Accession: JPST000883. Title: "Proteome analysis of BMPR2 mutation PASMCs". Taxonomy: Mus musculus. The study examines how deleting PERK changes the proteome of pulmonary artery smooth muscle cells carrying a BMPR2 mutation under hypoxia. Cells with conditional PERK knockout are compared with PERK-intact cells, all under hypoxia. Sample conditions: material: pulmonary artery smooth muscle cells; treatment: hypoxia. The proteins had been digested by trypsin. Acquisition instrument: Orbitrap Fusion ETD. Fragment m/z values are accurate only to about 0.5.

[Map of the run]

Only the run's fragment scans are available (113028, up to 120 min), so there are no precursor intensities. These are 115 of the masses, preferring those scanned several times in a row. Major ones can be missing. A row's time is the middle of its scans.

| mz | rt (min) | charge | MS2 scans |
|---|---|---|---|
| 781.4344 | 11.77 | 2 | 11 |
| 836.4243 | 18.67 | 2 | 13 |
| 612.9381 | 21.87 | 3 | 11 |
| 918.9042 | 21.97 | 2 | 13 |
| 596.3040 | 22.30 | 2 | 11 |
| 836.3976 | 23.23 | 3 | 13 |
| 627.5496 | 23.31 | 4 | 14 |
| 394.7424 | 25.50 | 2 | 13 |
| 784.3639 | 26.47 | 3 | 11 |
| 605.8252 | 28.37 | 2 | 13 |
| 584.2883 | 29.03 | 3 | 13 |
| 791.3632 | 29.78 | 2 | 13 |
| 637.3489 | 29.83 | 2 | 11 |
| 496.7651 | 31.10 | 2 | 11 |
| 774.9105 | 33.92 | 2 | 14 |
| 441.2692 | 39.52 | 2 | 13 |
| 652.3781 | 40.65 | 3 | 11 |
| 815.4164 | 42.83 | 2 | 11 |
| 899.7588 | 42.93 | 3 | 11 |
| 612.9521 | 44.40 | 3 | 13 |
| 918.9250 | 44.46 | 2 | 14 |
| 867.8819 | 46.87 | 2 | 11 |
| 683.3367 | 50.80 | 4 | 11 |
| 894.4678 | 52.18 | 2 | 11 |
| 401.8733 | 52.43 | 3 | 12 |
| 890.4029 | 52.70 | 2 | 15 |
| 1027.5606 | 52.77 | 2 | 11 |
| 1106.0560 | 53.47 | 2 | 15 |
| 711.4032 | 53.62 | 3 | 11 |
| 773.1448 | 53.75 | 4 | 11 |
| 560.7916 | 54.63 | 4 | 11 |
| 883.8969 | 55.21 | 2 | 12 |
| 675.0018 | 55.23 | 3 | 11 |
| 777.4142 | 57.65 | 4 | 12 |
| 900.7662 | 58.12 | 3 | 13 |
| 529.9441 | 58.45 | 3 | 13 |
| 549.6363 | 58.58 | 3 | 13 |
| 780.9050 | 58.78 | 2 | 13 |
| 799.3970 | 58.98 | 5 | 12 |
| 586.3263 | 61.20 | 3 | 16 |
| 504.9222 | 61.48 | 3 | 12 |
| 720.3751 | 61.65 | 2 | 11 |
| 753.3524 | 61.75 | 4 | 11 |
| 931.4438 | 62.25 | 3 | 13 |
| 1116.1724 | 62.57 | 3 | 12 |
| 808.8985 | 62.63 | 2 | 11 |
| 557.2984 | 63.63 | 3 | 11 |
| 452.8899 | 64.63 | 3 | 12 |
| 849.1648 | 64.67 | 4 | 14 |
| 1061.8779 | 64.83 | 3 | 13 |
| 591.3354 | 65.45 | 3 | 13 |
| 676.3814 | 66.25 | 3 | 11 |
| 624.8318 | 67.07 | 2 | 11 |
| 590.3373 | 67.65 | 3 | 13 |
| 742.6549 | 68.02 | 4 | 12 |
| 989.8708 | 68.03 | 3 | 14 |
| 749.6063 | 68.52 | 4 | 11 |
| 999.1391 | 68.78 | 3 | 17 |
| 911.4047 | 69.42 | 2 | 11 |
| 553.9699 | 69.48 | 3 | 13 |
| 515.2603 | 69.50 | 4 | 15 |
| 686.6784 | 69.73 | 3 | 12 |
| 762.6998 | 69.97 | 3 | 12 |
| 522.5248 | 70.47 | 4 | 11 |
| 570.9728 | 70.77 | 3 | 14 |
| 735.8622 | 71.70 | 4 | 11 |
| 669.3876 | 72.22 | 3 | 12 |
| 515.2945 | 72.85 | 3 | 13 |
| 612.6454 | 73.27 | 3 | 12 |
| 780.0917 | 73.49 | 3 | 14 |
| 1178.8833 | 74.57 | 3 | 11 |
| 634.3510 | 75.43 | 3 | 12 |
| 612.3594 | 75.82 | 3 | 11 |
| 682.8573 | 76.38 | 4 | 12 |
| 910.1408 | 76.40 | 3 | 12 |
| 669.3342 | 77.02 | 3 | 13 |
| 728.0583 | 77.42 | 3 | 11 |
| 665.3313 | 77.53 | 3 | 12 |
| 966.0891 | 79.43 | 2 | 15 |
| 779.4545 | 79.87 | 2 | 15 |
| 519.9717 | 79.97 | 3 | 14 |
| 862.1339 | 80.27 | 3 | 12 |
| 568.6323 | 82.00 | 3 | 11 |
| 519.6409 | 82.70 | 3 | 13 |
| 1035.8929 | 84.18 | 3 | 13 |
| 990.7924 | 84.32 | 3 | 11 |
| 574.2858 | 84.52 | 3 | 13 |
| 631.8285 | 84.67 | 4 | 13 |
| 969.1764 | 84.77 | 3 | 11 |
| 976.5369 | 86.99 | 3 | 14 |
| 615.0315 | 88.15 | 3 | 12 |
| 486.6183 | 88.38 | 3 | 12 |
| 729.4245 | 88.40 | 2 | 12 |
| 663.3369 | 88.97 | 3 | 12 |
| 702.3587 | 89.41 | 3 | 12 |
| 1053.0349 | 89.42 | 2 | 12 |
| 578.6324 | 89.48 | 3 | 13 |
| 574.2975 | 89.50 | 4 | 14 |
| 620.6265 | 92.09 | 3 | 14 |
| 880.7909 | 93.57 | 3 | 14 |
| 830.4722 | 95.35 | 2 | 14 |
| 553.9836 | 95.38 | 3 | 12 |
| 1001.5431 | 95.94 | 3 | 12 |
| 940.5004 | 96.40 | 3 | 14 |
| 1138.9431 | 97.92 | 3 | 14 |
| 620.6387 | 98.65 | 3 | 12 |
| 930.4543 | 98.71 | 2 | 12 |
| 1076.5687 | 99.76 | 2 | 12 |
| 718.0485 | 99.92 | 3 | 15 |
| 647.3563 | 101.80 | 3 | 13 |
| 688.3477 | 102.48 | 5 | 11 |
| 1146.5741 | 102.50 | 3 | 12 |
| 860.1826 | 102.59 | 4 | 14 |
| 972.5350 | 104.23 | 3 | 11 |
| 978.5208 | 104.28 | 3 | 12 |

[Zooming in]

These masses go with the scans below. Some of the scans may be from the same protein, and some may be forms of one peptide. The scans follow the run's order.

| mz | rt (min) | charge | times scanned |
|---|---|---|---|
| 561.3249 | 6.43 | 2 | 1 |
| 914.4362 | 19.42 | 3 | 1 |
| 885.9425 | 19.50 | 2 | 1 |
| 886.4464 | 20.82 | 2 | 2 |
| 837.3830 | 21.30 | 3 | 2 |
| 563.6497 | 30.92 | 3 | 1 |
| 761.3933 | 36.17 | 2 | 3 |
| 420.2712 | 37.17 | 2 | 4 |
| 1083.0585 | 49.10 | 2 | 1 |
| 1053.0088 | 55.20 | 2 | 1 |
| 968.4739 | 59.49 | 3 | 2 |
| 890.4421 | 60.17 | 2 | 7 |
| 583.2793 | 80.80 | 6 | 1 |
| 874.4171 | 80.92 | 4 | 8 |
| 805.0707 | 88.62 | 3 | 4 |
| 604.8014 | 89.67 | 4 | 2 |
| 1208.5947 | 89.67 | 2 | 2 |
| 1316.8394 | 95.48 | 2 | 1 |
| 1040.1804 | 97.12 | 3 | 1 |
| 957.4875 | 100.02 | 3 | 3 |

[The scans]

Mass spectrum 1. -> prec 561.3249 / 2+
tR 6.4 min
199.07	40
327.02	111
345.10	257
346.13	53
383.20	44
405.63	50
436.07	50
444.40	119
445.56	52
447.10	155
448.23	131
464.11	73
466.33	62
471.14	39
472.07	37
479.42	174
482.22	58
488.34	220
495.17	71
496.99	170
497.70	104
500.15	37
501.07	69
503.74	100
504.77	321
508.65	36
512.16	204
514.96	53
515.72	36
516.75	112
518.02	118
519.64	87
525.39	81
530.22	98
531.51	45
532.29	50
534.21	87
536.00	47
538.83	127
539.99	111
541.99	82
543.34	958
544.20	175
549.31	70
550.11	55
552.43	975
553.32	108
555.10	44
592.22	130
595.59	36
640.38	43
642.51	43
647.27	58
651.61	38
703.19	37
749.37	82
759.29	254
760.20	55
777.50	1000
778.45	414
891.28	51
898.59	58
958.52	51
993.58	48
Marked peaks: 199.07: a2, 327.02: y3-H2O, 345.10: y3, 383.20: b3, 464.11: y4-H2O, 482.22: y4, 488.34: b8 2+, 495.17: b4-NH3, 504.77: y8 2+, 512.16: b4, 552.43: precursor-H2O 2+, 592.22: y5-H2O, 640.38: b5, 749.37: a6, 759.29: b6-H2O, 777.50: b6, 778.45: b6 13C, 958.52: b8-NH3
Match: LIREQHPTK 99%
Protein: Microtubule-associated protein 1 light chain 3 beta (Map1lc3b, Q9CQV6)

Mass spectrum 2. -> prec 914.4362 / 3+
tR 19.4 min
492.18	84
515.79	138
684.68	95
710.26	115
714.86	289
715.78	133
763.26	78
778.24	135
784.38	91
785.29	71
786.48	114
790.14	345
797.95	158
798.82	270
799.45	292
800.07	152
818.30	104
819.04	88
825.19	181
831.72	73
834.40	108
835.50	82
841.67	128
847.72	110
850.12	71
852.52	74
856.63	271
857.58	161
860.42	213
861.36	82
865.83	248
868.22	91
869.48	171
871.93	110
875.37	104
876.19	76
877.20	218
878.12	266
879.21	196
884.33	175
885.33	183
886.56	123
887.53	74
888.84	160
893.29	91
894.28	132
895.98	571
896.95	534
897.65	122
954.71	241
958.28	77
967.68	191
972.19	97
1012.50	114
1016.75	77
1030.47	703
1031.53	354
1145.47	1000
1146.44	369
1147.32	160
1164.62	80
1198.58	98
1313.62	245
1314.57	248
Marked peaks: 515.79: b10 2+ or y9 2+, 714.86: y13 2+, 790.14: y15-H2O 2+, 818.30: y7, 834.40: b8, 856.63: y16 2+ or b17 2+, 954.71: y18 2+, 1012.50: y9-H2O or b10-H2O, 1030.47: y9 or b10, 1145.47: b11, 1146.44: b11 13C, 1313.62: b13, 1314.57: y24 2+ or y12-NH3
Match: GGDMSEEKPVDPAPTTVPDGENKKDK 90%
Protein: Thioredoxin-related transmembrane protein 2 (Tmx2, Q9D710)

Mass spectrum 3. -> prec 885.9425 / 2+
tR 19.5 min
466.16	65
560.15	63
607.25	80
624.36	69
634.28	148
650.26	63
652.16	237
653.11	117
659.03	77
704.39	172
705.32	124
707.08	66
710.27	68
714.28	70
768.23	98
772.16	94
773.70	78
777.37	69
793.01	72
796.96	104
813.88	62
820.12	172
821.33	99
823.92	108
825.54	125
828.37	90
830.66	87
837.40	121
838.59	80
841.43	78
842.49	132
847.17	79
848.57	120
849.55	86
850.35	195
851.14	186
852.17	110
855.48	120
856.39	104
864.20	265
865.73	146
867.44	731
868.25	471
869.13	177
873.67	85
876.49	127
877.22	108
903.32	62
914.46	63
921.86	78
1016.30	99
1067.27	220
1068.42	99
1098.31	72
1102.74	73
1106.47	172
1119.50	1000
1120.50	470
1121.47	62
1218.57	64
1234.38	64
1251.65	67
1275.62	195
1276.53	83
Marked peaks: 560.15: y10 2+, 607.25: y5-NH3, 634.28: b6-H2O, 652.16: b6, 653.11: b6 13C, 707.08: y13 2+, 793.01: y15 2+, 837.40: y7, 838.59: y7 13C, 877.22: precursor-H2O 2+, 1119.50: y10, 1120.50: y10 13C, 1218.57: y11, 1234.38: b12, 1275.62: y12, 1276.53: y12 13C
Match: WATHGVPNAVNSHPQR 99%
Protein: Glutamine--fructose-6-phosphate aminotransferase [isomerizing] 2 (Gfpt2, Q9Z2Z9)

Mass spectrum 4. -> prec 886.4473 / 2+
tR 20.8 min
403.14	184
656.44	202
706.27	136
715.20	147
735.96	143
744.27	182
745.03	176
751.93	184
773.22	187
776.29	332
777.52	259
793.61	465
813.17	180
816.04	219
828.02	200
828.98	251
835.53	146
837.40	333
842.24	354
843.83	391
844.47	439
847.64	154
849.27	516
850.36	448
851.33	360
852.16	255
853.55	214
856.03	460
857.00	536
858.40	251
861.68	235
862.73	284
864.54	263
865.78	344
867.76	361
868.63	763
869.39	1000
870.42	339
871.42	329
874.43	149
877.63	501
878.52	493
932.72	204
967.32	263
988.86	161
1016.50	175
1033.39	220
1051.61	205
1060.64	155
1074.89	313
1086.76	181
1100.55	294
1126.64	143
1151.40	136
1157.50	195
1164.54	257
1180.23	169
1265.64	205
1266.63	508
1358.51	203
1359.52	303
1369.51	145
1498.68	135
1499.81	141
Marked peaks: 403.14: y3, 776.29: y6, 793.61: y15 2+, 837.40: y16 2+, 858.40: y7-NH3, 877.63: precursor-H2O 2+, 1100.55: y9, 1157.50: y10, 1358.51: y13, 1369.51: b14, 1498.68: b15, 1499.81: b15 13C
Match: VSVQGGSGPKVEEDEVR 99%
Protein: Diacylglycerol O-acyltransferase 1 (Dgat1, Q9Z2A7)

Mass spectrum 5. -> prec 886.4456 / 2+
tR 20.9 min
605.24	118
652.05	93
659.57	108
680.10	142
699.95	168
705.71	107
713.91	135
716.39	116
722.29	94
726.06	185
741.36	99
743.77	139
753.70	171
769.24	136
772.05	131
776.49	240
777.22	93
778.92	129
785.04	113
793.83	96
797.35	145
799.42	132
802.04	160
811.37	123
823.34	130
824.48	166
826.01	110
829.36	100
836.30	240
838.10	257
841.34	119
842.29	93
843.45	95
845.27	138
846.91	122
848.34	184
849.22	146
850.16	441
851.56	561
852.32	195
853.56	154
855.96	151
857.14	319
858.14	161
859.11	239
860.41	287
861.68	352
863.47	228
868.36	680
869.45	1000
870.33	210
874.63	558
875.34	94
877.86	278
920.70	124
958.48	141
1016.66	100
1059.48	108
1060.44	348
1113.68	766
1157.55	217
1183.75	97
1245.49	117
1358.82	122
The same precursor as scan 4 and at about the same time. The peaks in common include scan 4's y6, y10 and y13.
Marked peaks: 769.24: b9, 776.49: y6, 875.34: y7, 1157.55: y10, 1358.82: y13
Match: VSVQGGSGPKVEEDEVR 90%
Protein: Diacylglycerol O-acyltransferase 1 (Dgat1, Q9Z2A7)

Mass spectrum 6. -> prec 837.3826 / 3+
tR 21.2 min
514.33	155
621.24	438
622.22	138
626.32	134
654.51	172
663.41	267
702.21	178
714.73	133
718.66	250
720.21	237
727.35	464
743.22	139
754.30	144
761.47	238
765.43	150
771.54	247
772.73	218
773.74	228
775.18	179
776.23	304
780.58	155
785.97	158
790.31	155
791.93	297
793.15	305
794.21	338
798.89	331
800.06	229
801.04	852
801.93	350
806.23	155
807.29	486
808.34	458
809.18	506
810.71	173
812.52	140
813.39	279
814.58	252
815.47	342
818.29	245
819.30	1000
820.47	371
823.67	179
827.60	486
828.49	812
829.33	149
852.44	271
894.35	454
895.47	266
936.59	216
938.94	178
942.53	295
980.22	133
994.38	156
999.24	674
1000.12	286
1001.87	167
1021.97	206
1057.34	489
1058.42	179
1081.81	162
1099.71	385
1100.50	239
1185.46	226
Marked peaks: 514.33: b5, 621.24: y5, 622.22: y5 13C, 663.41: b12 2+, 720.21: y6, 727.35: b13 2+, 776.23: y20 3+, 790.31: y7-NH3, 807.29: y7, 809.18: b14 2+, 852.44: b15 2+, 894.35: y8, 895.47: y8 13C, 936.59: b17-H2O 2+, 999.24: y17 2+, 1021.97: b19-H2O 2+, 1057.34: y9, 1058.42: y9 13C, 1099.71: y19 2+, 1185.46: y10
Match: ALQSNPSERENVQYSSVNGDC(cam)R 90%
Protein: Cd155 (Pvr, Q91WP1)

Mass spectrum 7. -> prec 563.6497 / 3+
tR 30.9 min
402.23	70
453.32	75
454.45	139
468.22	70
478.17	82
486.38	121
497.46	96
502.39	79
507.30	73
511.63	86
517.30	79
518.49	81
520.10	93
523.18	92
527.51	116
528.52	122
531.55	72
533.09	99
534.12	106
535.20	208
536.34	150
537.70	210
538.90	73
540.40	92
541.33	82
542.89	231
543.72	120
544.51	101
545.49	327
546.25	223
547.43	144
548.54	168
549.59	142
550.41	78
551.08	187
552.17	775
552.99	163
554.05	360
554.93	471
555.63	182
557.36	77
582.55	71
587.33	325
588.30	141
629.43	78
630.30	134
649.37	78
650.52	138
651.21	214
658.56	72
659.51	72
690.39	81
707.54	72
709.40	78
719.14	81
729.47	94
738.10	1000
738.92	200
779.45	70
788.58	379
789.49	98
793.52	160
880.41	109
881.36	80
Marked peaks: 486.38: y4, 502.39: b10 2+, 552.17: b11 2+, 587.33: y5, 588.30: y5 13C, 629.43: y12 2+, 709.40: y13 2+, 738.10: y14 2+, 788.58: y15 2+
Match: ITGC(cam)TSPGKTVTIVVR 99%
Protein: T-complex protein 1 subunit delta (Cct4, P80315)

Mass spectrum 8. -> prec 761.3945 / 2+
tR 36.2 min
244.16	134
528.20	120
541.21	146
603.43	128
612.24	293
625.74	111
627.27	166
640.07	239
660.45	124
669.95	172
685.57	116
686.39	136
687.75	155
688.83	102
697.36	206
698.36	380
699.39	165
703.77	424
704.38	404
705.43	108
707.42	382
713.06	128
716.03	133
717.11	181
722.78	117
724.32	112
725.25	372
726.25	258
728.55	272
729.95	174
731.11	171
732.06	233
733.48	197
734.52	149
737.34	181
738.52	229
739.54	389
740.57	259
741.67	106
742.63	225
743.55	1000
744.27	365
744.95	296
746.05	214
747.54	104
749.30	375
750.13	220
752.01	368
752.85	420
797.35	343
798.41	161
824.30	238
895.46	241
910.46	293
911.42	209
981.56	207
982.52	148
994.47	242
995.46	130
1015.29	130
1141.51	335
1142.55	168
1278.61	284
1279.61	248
Marked peaks: 244.16: y2, 528.20: y4, 541.21: b6, 603.43: y11 2+, 612.24: b7, 627.27: y5, 660.45: y13 2+, 698.36: y6, 699.39: y6 13C, 703.77: y14 2+, 725.25: b8, 752.01: precursor-H2O 2+, 797.35: y7, 798.41: y7 13C, 824.30: b9, 895.46: b10, 910.46: y8, 911.42: y8 13C, 981.56: y9, 982.52: y9 13C, 994.47: b11, 995.46: b11 13C, 1141.51: b12, 1142.55: b12 13C, 1278.61: b13, 1279.61: b13 13C
Match: DSGGSHALVAVFHPK 99%
Protein: Cd155 (Pvr, Q91WP1)

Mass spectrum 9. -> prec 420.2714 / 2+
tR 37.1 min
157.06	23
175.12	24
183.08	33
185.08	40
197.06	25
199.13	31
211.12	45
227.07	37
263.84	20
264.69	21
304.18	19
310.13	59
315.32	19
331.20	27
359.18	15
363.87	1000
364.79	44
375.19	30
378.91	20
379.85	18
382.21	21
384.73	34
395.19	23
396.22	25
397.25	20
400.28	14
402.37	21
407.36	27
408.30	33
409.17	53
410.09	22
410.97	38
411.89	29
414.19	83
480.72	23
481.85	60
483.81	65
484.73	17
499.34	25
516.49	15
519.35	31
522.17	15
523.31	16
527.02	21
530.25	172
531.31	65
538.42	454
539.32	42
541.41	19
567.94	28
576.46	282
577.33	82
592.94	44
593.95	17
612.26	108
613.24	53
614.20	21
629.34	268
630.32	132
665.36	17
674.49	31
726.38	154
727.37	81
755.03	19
Marked peaks: 157.06: y1-H2O, 175.12: y1, 183.08: a2, 211.12: b2, 310.13: b3, 363.87: y6 2+, 530.25: y4, 531.31: y4 13C, 612.26: y5-NH3, 613.24: y5-NH3 13C, 629.34: y5, 630.32: y5 13C, 665.36: b6, 726.38: y6, 727.37: y6 13C
Match: IPVIIER 90%
Protein: Microtubule-associated protein 1 light chain 3 beta (Map1lc3b, Q9CQV6) (or a close relative)

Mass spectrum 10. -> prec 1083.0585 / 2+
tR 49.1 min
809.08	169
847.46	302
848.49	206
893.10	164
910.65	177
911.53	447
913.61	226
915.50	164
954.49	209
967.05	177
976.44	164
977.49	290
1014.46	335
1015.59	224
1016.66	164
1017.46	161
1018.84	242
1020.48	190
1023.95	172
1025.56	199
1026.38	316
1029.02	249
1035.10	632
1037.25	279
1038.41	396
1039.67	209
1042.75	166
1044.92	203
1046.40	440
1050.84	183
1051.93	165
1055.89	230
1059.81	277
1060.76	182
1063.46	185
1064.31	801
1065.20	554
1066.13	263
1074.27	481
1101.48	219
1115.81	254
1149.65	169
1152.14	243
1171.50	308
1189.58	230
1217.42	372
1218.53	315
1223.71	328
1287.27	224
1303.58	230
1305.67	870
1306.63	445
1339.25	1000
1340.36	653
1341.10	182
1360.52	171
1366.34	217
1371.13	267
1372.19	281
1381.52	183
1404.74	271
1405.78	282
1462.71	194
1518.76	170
Marked peaks: 847.46: y9, 848.49: y9 13C, 954.49: y19 2+, 976.44: y10, 1074.27: precursor-H2O 2+, 1189.58: b11, 1305.67: y13, 1306.63: y13 13C, 1404.74: y14, 1405.78: y14 13C
Match: EKGADFLVTEVENGGSLGSKK 90%
Protein: Pyruvate kinase PKM (Pkm, P52480)

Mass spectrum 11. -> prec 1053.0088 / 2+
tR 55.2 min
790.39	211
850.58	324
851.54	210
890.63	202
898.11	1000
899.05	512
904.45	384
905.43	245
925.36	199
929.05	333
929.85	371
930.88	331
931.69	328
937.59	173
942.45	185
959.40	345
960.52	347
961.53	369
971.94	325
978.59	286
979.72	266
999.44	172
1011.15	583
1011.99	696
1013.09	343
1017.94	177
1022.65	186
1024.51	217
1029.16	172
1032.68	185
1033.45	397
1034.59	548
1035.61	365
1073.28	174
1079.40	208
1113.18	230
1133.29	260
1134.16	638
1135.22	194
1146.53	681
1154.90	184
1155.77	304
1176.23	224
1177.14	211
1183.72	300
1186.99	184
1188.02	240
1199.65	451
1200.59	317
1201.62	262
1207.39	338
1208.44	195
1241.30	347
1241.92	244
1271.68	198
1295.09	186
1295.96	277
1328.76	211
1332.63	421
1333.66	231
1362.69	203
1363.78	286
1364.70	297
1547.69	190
Marked peaks: 790.39: y8, 904.45: y9, 905.43: y9 13C, 942.45: b8-NH3, 959.40: b8, 1033.45: y10, 1146.53: y11, 1332.63: y12, 1333.66: y12 13C, 1547.69: y14
Match: LLDSESQWLENGAEEGVTK 90%
Protein: Palmitoyltransferase ZDHHC20 (Zdhhc20, Q5Y5T1)

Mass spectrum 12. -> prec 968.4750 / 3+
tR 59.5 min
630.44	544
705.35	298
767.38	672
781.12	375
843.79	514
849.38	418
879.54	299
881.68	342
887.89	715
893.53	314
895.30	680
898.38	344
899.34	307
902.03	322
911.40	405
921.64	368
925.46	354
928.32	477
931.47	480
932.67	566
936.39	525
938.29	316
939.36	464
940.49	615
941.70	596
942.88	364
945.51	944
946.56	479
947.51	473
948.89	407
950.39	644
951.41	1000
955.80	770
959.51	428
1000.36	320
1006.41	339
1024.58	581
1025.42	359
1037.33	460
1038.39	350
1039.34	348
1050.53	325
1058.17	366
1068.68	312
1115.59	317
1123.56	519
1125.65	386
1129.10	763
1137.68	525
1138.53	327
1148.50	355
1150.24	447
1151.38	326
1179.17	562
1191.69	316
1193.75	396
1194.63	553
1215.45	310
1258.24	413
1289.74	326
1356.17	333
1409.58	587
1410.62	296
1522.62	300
Marked peaks: 630.44: y5, 705.35: b12 2+, 767.38: y6, 940.49: b16 2+, 950.39: b8, 1024.58: y8, 1025.42: y8 13C, 1123.56: y9, 1137.68: b19 2+, 1258.24: b21 2+, 1409.58: b12, 1410.62: b12 13C, 1522.62: b13
Match: STAYERLENTEDIEEVEQHIQTIR 90%
Protein: Lysosomal cobalamin transport escort protein LMBD1 (Lmbrd1, Q8K0B2)

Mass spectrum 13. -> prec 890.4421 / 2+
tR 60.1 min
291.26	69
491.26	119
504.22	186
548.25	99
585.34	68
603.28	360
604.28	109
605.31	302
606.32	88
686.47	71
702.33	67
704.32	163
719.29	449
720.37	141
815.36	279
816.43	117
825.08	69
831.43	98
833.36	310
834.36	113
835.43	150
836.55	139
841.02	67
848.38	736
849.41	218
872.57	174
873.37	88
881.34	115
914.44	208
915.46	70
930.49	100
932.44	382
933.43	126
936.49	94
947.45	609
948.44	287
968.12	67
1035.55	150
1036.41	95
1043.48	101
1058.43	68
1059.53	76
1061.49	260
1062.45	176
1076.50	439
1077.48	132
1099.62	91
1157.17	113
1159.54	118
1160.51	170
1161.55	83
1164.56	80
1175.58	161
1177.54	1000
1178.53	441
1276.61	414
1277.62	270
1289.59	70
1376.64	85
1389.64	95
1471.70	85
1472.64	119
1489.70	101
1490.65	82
Marked peaks: 291.26: y3, 491.26: y5, 504.22: b5, 548.25: y6, 585.34: b6-H2O, 603.28: b6, 604.28: b6 13C, 605.31: y7, 606.32: y7 13C, 702.33: y8-NH3, 704.32: b7, 719.29: y8, 720.37: y8 13C, 815.36: b8-H2O, 816.43: b8-H2O 13C, 831.43: y9-NH3, 833.36: b8, 834.36: b8 13C, 848.38: y9, 849.41: y9 13C, 881.34: precursor-H2O 2+, 914.44: b9-H2O, 930.49: y10-NH3, 932.44: b9, 933.43: b9 13C, 947.45: y10, 948.44: y10 13C, 1043.48: b10-H2O, 1058.43: y11-H2O, 1059.53: y11-NH3, 1061.49: b10, 1062.45: b10 13C, 1076.50: y11, 1077.48: y11 13C, 1159.54: y12-H2O, 1160.51: y12-NH3, 1161.55: y12-NH3 13C, 1175.58: b11, 1177.54: y12, 1178.53: y12 13C, 1276.61: y13, 1277.62: y13 13C, 1289.59: b13, 1376.64: b14, 1389.64: y14, 1471.70: b15-H2O, 1472.64: b15-NH3, 1489.70: b15, 1490.65: b15 13C
Match: GADFLVTEVENGGSLGSK 99%
Protein: Pyruvate kinase PKM (Pkm, P52480)

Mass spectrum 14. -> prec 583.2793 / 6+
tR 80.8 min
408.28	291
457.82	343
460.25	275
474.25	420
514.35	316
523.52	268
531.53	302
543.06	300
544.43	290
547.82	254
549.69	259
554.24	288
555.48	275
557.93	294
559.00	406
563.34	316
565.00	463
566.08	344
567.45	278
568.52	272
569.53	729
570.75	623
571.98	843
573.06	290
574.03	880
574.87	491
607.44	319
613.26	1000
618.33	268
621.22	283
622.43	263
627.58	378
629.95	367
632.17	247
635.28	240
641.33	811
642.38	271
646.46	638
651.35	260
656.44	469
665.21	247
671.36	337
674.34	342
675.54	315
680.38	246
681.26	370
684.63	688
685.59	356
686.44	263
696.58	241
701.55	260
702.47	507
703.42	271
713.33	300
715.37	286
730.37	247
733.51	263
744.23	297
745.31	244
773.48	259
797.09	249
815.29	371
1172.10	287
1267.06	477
Marked peaks: 460.25: b5, 474.25: y4, 559.00: b6, 613.26: y17 3+, 744.23: b8, 797.09: y15 2+, 815.29: b9, 1267.06: b26 2+
Match: AEGSDVANAVLDGADC(cam)IMLSGETAKGDYPLEAVR 90%
Protein: Pyruvate kinase PKM (Pkm, P52480)

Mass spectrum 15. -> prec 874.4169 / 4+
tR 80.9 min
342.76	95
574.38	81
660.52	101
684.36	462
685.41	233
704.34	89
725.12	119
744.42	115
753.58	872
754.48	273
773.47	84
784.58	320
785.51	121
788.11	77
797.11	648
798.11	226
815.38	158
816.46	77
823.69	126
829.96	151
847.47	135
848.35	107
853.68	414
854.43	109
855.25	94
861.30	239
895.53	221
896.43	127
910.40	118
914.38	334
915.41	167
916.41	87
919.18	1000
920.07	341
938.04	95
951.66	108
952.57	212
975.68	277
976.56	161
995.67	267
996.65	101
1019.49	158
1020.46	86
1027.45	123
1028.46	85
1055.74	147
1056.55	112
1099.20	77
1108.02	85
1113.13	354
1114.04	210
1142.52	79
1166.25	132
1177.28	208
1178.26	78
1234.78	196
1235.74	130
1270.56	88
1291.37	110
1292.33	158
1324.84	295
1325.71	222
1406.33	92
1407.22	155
The same neutral mass as scan 14, at another charge and at about the same time. Shared peaks include scan 14's b8, b9 and y15 2+.
Marked peaks: 342.76: y6 2+, 574.38: y10 2+, 660.52: y12 2+, 684.36: y6, 685.41: y6 13C, 704.34: y19 3+, 725.12: y13 2+, 744.42: b8, 753.58: y14 2+, 788.11: y15-H2O 2+, 797.11: y15 2+, 815.38: b9, 816.46: b9 13C, 823.69: y23 3+, 829.96: b17 2+, 847.47: y7, 853.68: y16 2+, 861.30: y24 3+, 895.53: b18 2+, 914.38: b10, 915.41: b10 13C, 919.18: y17 2+, 975.68: y18 2+, 995.67: b20 2+, 1019.49: y9, 1020.46: y9 13C, 1027.45: b11, 1028.46: b11 13C, 1055.74: y19 2+, 1099.20: y32 3+, 1113.13: y20 2+, 1142.52: b12, 1177.28: y22 2+, 1234.78: y23 2+, 1270.56: b14, 1291.37: y24 2+, 1324.84: b27 2+, 1406.33: b28 2+
Match: AEGSDVANAVLDGADC(cam)IMLSGETAKGDYPLEAVR 99%
Protein: Pyruvate kinase PKM (Pkm, P52480)

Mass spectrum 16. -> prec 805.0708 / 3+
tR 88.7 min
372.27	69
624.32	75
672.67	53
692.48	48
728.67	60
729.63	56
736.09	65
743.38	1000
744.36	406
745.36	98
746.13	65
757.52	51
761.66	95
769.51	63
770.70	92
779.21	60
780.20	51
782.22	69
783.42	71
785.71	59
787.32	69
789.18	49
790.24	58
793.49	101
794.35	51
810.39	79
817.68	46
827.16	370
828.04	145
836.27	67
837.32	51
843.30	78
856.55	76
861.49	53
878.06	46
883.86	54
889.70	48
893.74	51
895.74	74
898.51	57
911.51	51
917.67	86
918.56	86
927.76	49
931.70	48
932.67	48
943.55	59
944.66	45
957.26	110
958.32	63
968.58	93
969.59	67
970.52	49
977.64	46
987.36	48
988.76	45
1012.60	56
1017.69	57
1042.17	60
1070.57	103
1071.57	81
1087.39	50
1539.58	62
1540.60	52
Marked peaks: 624.32: b5, 692.48: b12 2+, 743.38: y6, 744.36: y6 13C, 770.70: b14-H2O 2+, 793.49: y15-H2O 2+, 810.39: b6, 827.16: b15-H2O 2+, 856.55: y7, 943.55: y8, 944.66: y8 13C, 1070.57: b8
Match: IFEAYWFLGQAGSSIPSTWPR 90%
Protein: 5'-3' exonuclease PLD3 (Pld3, O35405)

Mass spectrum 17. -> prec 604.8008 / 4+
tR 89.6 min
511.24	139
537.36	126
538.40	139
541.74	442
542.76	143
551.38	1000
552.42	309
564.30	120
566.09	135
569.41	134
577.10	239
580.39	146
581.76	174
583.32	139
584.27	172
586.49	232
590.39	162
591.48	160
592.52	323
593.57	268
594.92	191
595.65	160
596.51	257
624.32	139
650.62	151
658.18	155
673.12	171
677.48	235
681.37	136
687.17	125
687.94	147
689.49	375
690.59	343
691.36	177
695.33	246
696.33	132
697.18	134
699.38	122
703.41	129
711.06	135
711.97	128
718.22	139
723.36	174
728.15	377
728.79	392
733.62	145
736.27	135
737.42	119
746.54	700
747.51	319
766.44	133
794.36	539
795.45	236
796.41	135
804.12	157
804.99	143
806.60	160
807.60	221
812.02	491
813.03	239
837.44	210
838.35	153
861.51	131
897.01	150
Marked peaks: 511.24: b4, 541.74: y13 3+, 551.38: y9 2+, 624.32: b5, 689.49: y11 2+, 695.33: b6, 696.33: b6 13C, 728.15: y18 3+, 746.54: y12 2+, 794.36: b7, 795.45: b7 13C, 812.02: y13 2+, 861.51: y14 2+, 897.01: y15 2+
Match: SFIYIAVMNYLPTMEFSHPR 90%
Protein: 5'-3' exonuclease PLD3 (Pld3, O35405)

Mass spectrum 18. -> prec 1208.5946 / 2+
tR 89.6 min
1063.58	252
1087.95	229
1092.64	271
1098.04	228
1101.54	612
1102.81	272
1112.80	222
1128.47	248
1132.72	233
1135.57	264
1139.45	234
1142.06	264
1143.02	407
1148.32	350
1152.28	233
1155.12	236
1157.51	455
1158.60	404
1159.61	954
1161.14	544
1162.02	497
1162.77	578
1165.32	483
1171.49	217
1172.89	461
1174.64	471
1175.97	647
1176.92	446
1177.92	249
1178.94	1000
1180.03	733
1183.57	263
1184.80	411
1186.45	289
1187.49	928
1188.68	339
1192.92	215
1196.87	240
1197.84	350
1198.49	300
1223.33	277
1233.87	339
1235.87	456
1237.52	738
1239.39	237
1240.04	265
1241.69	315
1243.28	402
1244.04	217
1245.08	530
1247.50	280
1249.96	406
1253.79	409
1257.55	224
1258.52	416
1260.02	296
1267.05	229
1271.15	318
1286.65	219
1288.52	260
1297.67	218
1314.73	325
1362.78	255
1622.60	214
Marked peaks: 1101.54: y9, 1165.32: y19 2+, 1297.67: b11-H2O, 1622.60: y13
Match: SFIYIAVMNYLPTMEFSHPR 60%
Protein: 5'-3' exonuclease PLD3 (Pld3, O35405), if the peptide is right

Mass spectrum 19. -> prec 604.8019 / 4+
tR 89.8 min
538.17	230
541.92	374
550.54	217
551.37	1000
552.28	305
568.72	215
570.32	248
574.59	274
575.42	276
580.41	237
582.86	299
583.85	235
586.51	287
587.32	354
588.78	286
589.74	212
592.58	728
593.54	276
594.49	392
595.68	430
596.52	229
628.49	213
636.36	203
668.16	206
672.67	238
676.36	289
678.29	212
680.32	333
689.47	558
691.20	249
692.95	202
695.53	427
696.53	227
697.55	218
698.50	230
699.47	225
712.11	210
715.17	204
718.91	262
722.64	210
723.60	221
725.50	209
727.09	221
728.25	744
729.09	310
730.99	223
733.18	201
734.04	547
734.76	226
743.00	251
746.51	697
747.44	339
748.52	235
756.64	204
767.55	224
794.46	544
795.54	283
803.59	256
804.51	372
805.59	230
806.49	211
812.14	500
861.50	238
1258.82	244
Same precursor as scan 17 and at about the same time. Shared peaks include scan 17's b7, y9 2+, y11 2+, y12 2+, y13 2+, y13 3+, y14 2+ and y18 3+.
Marked peaks: 541.92: y13 3+, 551.37: y9 2+, 689.47: y11 2+, 695.53: b6, 696.53: b6 13C, 728.25: y18 3+, 746.51: y12 2+, 794.46: b7, 795.54: b7 13C, 812.14: y13 2+, 861.50: y14 2+
Match: SFIYIAVMNYLPTMEFSHPR 90%
Protein: 5'-3' exonuclease PLD3 (Pld3, O35405)

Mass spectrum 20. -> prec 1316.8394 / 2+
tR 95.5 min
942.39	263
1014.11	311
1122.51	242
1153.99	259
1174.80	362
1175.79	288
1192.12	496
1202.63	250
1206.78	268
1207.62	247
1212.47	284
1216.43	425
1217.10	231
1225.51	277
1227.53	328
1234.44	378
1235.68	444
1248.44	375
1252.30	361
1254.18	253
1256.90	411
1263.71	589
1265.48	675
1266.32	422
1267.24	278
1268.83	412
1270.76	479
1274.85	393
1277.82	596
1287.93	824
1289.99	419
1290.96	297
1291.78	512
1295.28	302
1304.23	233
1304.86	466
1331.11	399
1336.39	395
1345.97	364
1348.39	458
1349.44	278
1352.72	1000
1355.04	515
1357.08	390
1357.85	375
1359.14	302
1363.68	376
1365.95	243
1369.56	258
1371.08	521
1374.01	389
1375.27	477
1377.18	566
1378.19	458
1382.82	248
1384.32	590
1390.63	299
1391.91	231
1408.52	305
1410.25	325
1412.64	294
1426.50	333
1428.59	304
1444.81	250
Marked peaks: none
Match: no peptide assigned

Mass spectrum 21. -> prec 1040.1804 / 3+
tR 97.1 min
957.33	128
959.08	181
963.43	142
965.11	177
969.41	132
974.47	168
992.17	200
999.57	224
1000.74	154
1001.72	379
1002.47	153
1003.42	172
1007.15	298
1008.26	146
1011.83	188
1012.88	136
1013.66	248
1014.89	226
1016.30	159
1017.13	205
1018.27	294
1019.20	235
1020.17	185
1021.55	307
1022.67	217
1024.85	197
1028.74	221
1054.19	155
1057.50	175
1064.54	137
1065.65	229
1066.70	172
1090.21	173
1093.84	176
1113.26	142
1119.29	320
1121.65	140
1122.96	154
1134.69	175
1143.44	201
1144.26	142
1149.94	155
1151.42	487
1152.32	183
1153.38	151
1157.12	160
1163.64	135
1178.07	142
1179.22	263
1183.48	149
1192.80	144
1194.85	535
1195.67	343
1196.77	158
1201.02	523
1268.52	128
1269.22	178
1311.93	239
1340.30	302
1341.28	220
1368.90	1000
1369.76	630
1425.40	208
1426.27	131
Marked peaks: 1001.72: y16 2+, 1151.42: y19 2+, 1194.85: y20 2+, 1311.93: y22 2+, 1340.30: y23 2+, 1368.90: y24 2+, 1425.40: y25 2+
Match: TPALGGSFSGLEPMGLLWAMEPDRPFWR 90%
Protein: Acyl-coenzyme A thioesterase 1 (Acot1, O55137) (or a close relative)

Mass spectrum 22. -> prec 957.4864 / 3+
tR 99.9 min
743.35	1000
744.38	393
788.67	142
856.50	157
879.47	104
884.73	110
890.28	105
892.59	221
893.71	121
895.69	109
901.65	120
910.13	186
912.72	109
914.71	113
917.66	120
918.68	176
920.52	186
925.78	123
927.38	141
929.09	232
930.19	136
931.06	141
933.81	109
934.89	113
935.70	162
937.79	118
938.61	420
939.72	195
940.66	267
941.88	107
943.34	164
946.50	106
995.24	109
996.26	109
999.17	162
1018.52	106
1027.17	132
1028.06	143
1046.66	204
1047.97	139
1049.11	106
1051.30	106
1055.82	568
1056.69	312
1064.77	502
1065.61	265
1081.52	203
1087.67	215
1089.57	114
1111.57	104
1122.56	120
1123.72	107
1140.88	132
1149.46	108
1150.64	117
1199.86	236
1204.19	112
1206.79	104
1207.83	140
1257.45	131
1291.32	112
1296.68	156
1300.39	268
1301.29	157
Relative to scan 16, the neutral mass is about 457.25 Da heavier. Recurring here: scan 16's y6 and y7. Shifted by that mass: scan 16's b5 to 1081.52 (b9 here).
Marked peaks: 743.35: y6, 744.38: y6 13C, 856.50: y7, 892.59: b15 2+, 895.69: y16 2+, 1055.82: b19-H2O 2+, 1064.77: b19 2+, 1081.52: b9, 1087.67: y10, 1150.64: y20 2+, 1300.39: b23 2+
Match: DLTKIFEAYWFLGQAGSSIPSTWPR 90%
Protein: 5'-3' exonuclease PLD3 (Pld3, O35405)

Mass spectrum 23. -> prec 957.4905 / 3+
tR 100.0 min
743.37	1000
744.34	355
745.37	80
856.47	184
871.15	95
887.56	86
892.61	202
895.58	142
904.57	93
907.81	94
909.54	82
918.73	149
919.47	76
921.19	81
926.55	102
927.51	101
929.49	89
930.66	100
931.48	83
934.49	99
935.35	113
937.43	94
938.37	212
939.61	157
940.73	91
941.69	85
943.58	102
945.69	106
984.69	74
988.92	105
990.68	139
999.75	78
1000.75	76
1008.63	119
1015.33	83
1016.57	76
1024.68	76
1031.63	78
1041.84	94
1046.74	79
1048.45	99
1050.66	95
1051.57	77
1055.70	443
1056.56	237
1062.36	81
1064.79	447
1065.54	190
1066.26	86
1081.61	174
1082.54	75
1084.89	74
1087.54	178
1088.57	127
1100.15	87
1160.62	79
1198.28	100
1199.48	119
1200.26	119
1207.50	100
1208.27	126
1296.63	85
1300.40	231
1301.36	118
Same precursor as scan 22 and at about the same time. Recurring here: scan 22's b9, b15 2+, b19 2+, b23 2+, y6, y7, y10 and y16 2+.
Marked peaks: 743.37: y6, 744.34: y6 13C, 856.47: y7, 892.61: b15 2+, 895.58: y16 2+, 919.47: y24 3+, 921.19: b16 2+, 943.58: y8, 1055.70: b19-H2O 2+, 1064.79: b19 2+, 1081.61: b9, 1082.54: b9 13C, 1087.54: y10, 1088.57: y10 13C, 1198.28: b22-H2O 2+ or y21-H2O 2+, 1300.40: b23 2+
Match: DLTKIFEAYWFLGQAGSSIPSTWPR 90%
Protein: 5'-3' exonuclease PLD3 (Pld3, O35405)

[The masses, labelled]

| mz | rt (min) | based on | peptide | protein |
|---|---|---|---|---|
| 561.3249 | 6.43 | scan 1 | LIREQHPTK | Map1lc3b |
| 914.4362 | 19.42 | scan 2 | GGDMSEEKPVDPAPTTVPDGENKKDK | Tmx2 |
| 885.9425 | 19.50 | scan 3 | WATHGVPNAVNSHPQR | Gfpt2 |
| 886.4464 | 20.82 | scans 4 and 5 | VSVQGGSGPKVEEDEVR | Dgat1 |
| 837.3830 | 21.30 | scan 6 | ALQSNPSERENVQYSSVNGDC(cam)R | Pvr |
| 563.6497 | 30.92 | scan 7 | ITGC(cam)TSPGKTVTIVVR | Cct4 |
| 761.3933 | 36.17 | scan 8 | DSGGSHALVAVFHPK | Pvr |
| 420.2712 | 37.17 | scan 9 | IPVIIER | Map1lc3b (or a close relative) |
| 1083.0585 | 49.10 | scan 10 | EKGADFLVTEVENGGSLGSKK | Pkm |
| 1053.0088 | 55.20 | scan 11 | LLDSESQWLENGAEEGVTK | Zdhhc20 |
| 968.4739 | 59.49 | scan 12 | STAYERLENTEDIEEVEQHIQTIR | Lmbrd1 |
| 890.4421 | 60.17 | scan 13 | GADFLVTEVENGGSLGSK | Pkm |
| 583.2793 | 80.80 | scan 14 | AEGSDVANAVLDGADC(cam)IMLSGETAKGDYPLEAVR | Pkm |
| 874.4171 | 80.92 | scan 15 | AEGSDVANAVLDGADC(cam)IMLSGETAKGDYPLEAVR | Pkm |
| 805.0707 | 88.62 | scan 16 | IFEAYWFLGQAGSSIPSTWPR | Pld3 |
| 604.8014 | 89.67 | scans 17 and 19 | SFIYIAVMNYLPTMEFSHPR | Pld3 |
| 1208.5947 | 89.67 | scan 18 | SFIYIAVMNYLPTMEFSHPR (uncertain) | Pld3, if the peptide is right |
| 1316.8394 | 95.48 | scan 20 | no label | - |
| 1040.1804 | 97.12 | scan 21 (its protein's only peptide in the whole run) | TPALGGSFSGLEPMGLLWAMEPDRPFWR | Acot1 (or a close relative) (rests on one peptide) |
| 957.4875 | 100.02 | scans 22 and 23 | DLTKIFEAYWFLGQAGSSIPSTWPR | Pld3 |

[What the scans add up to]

- Scans 1 and 9: 2 peptides of Microtubule-associated protein 1 light chain 3 beta (Map1lc3b, Q9CQV6). These scans cover residues 22-37 of its 125 residues. 1 of the peptides could also come from a close relative.
- Scans 6 and 8: 2 peptides of Cd155 (Pvr, Q91WP1). These scans cover residues 69-83 and 378-399 of its 408 residues.
- Scans 10, 13, 14 and 15: 3 peptides of Pyruvate kinase PKM (Pkm, P52480). These scans cover residues 187-207 and 343-376 of its 531 residues.
- Scans 16, 17, 19, 22 and 23: 3 peptides of 5'-3' exonuclease PLD3 (Pld3, O35405). These scans cover residues 241-265 and 318-337 of its 488 residues. Scan 18 may belong here too.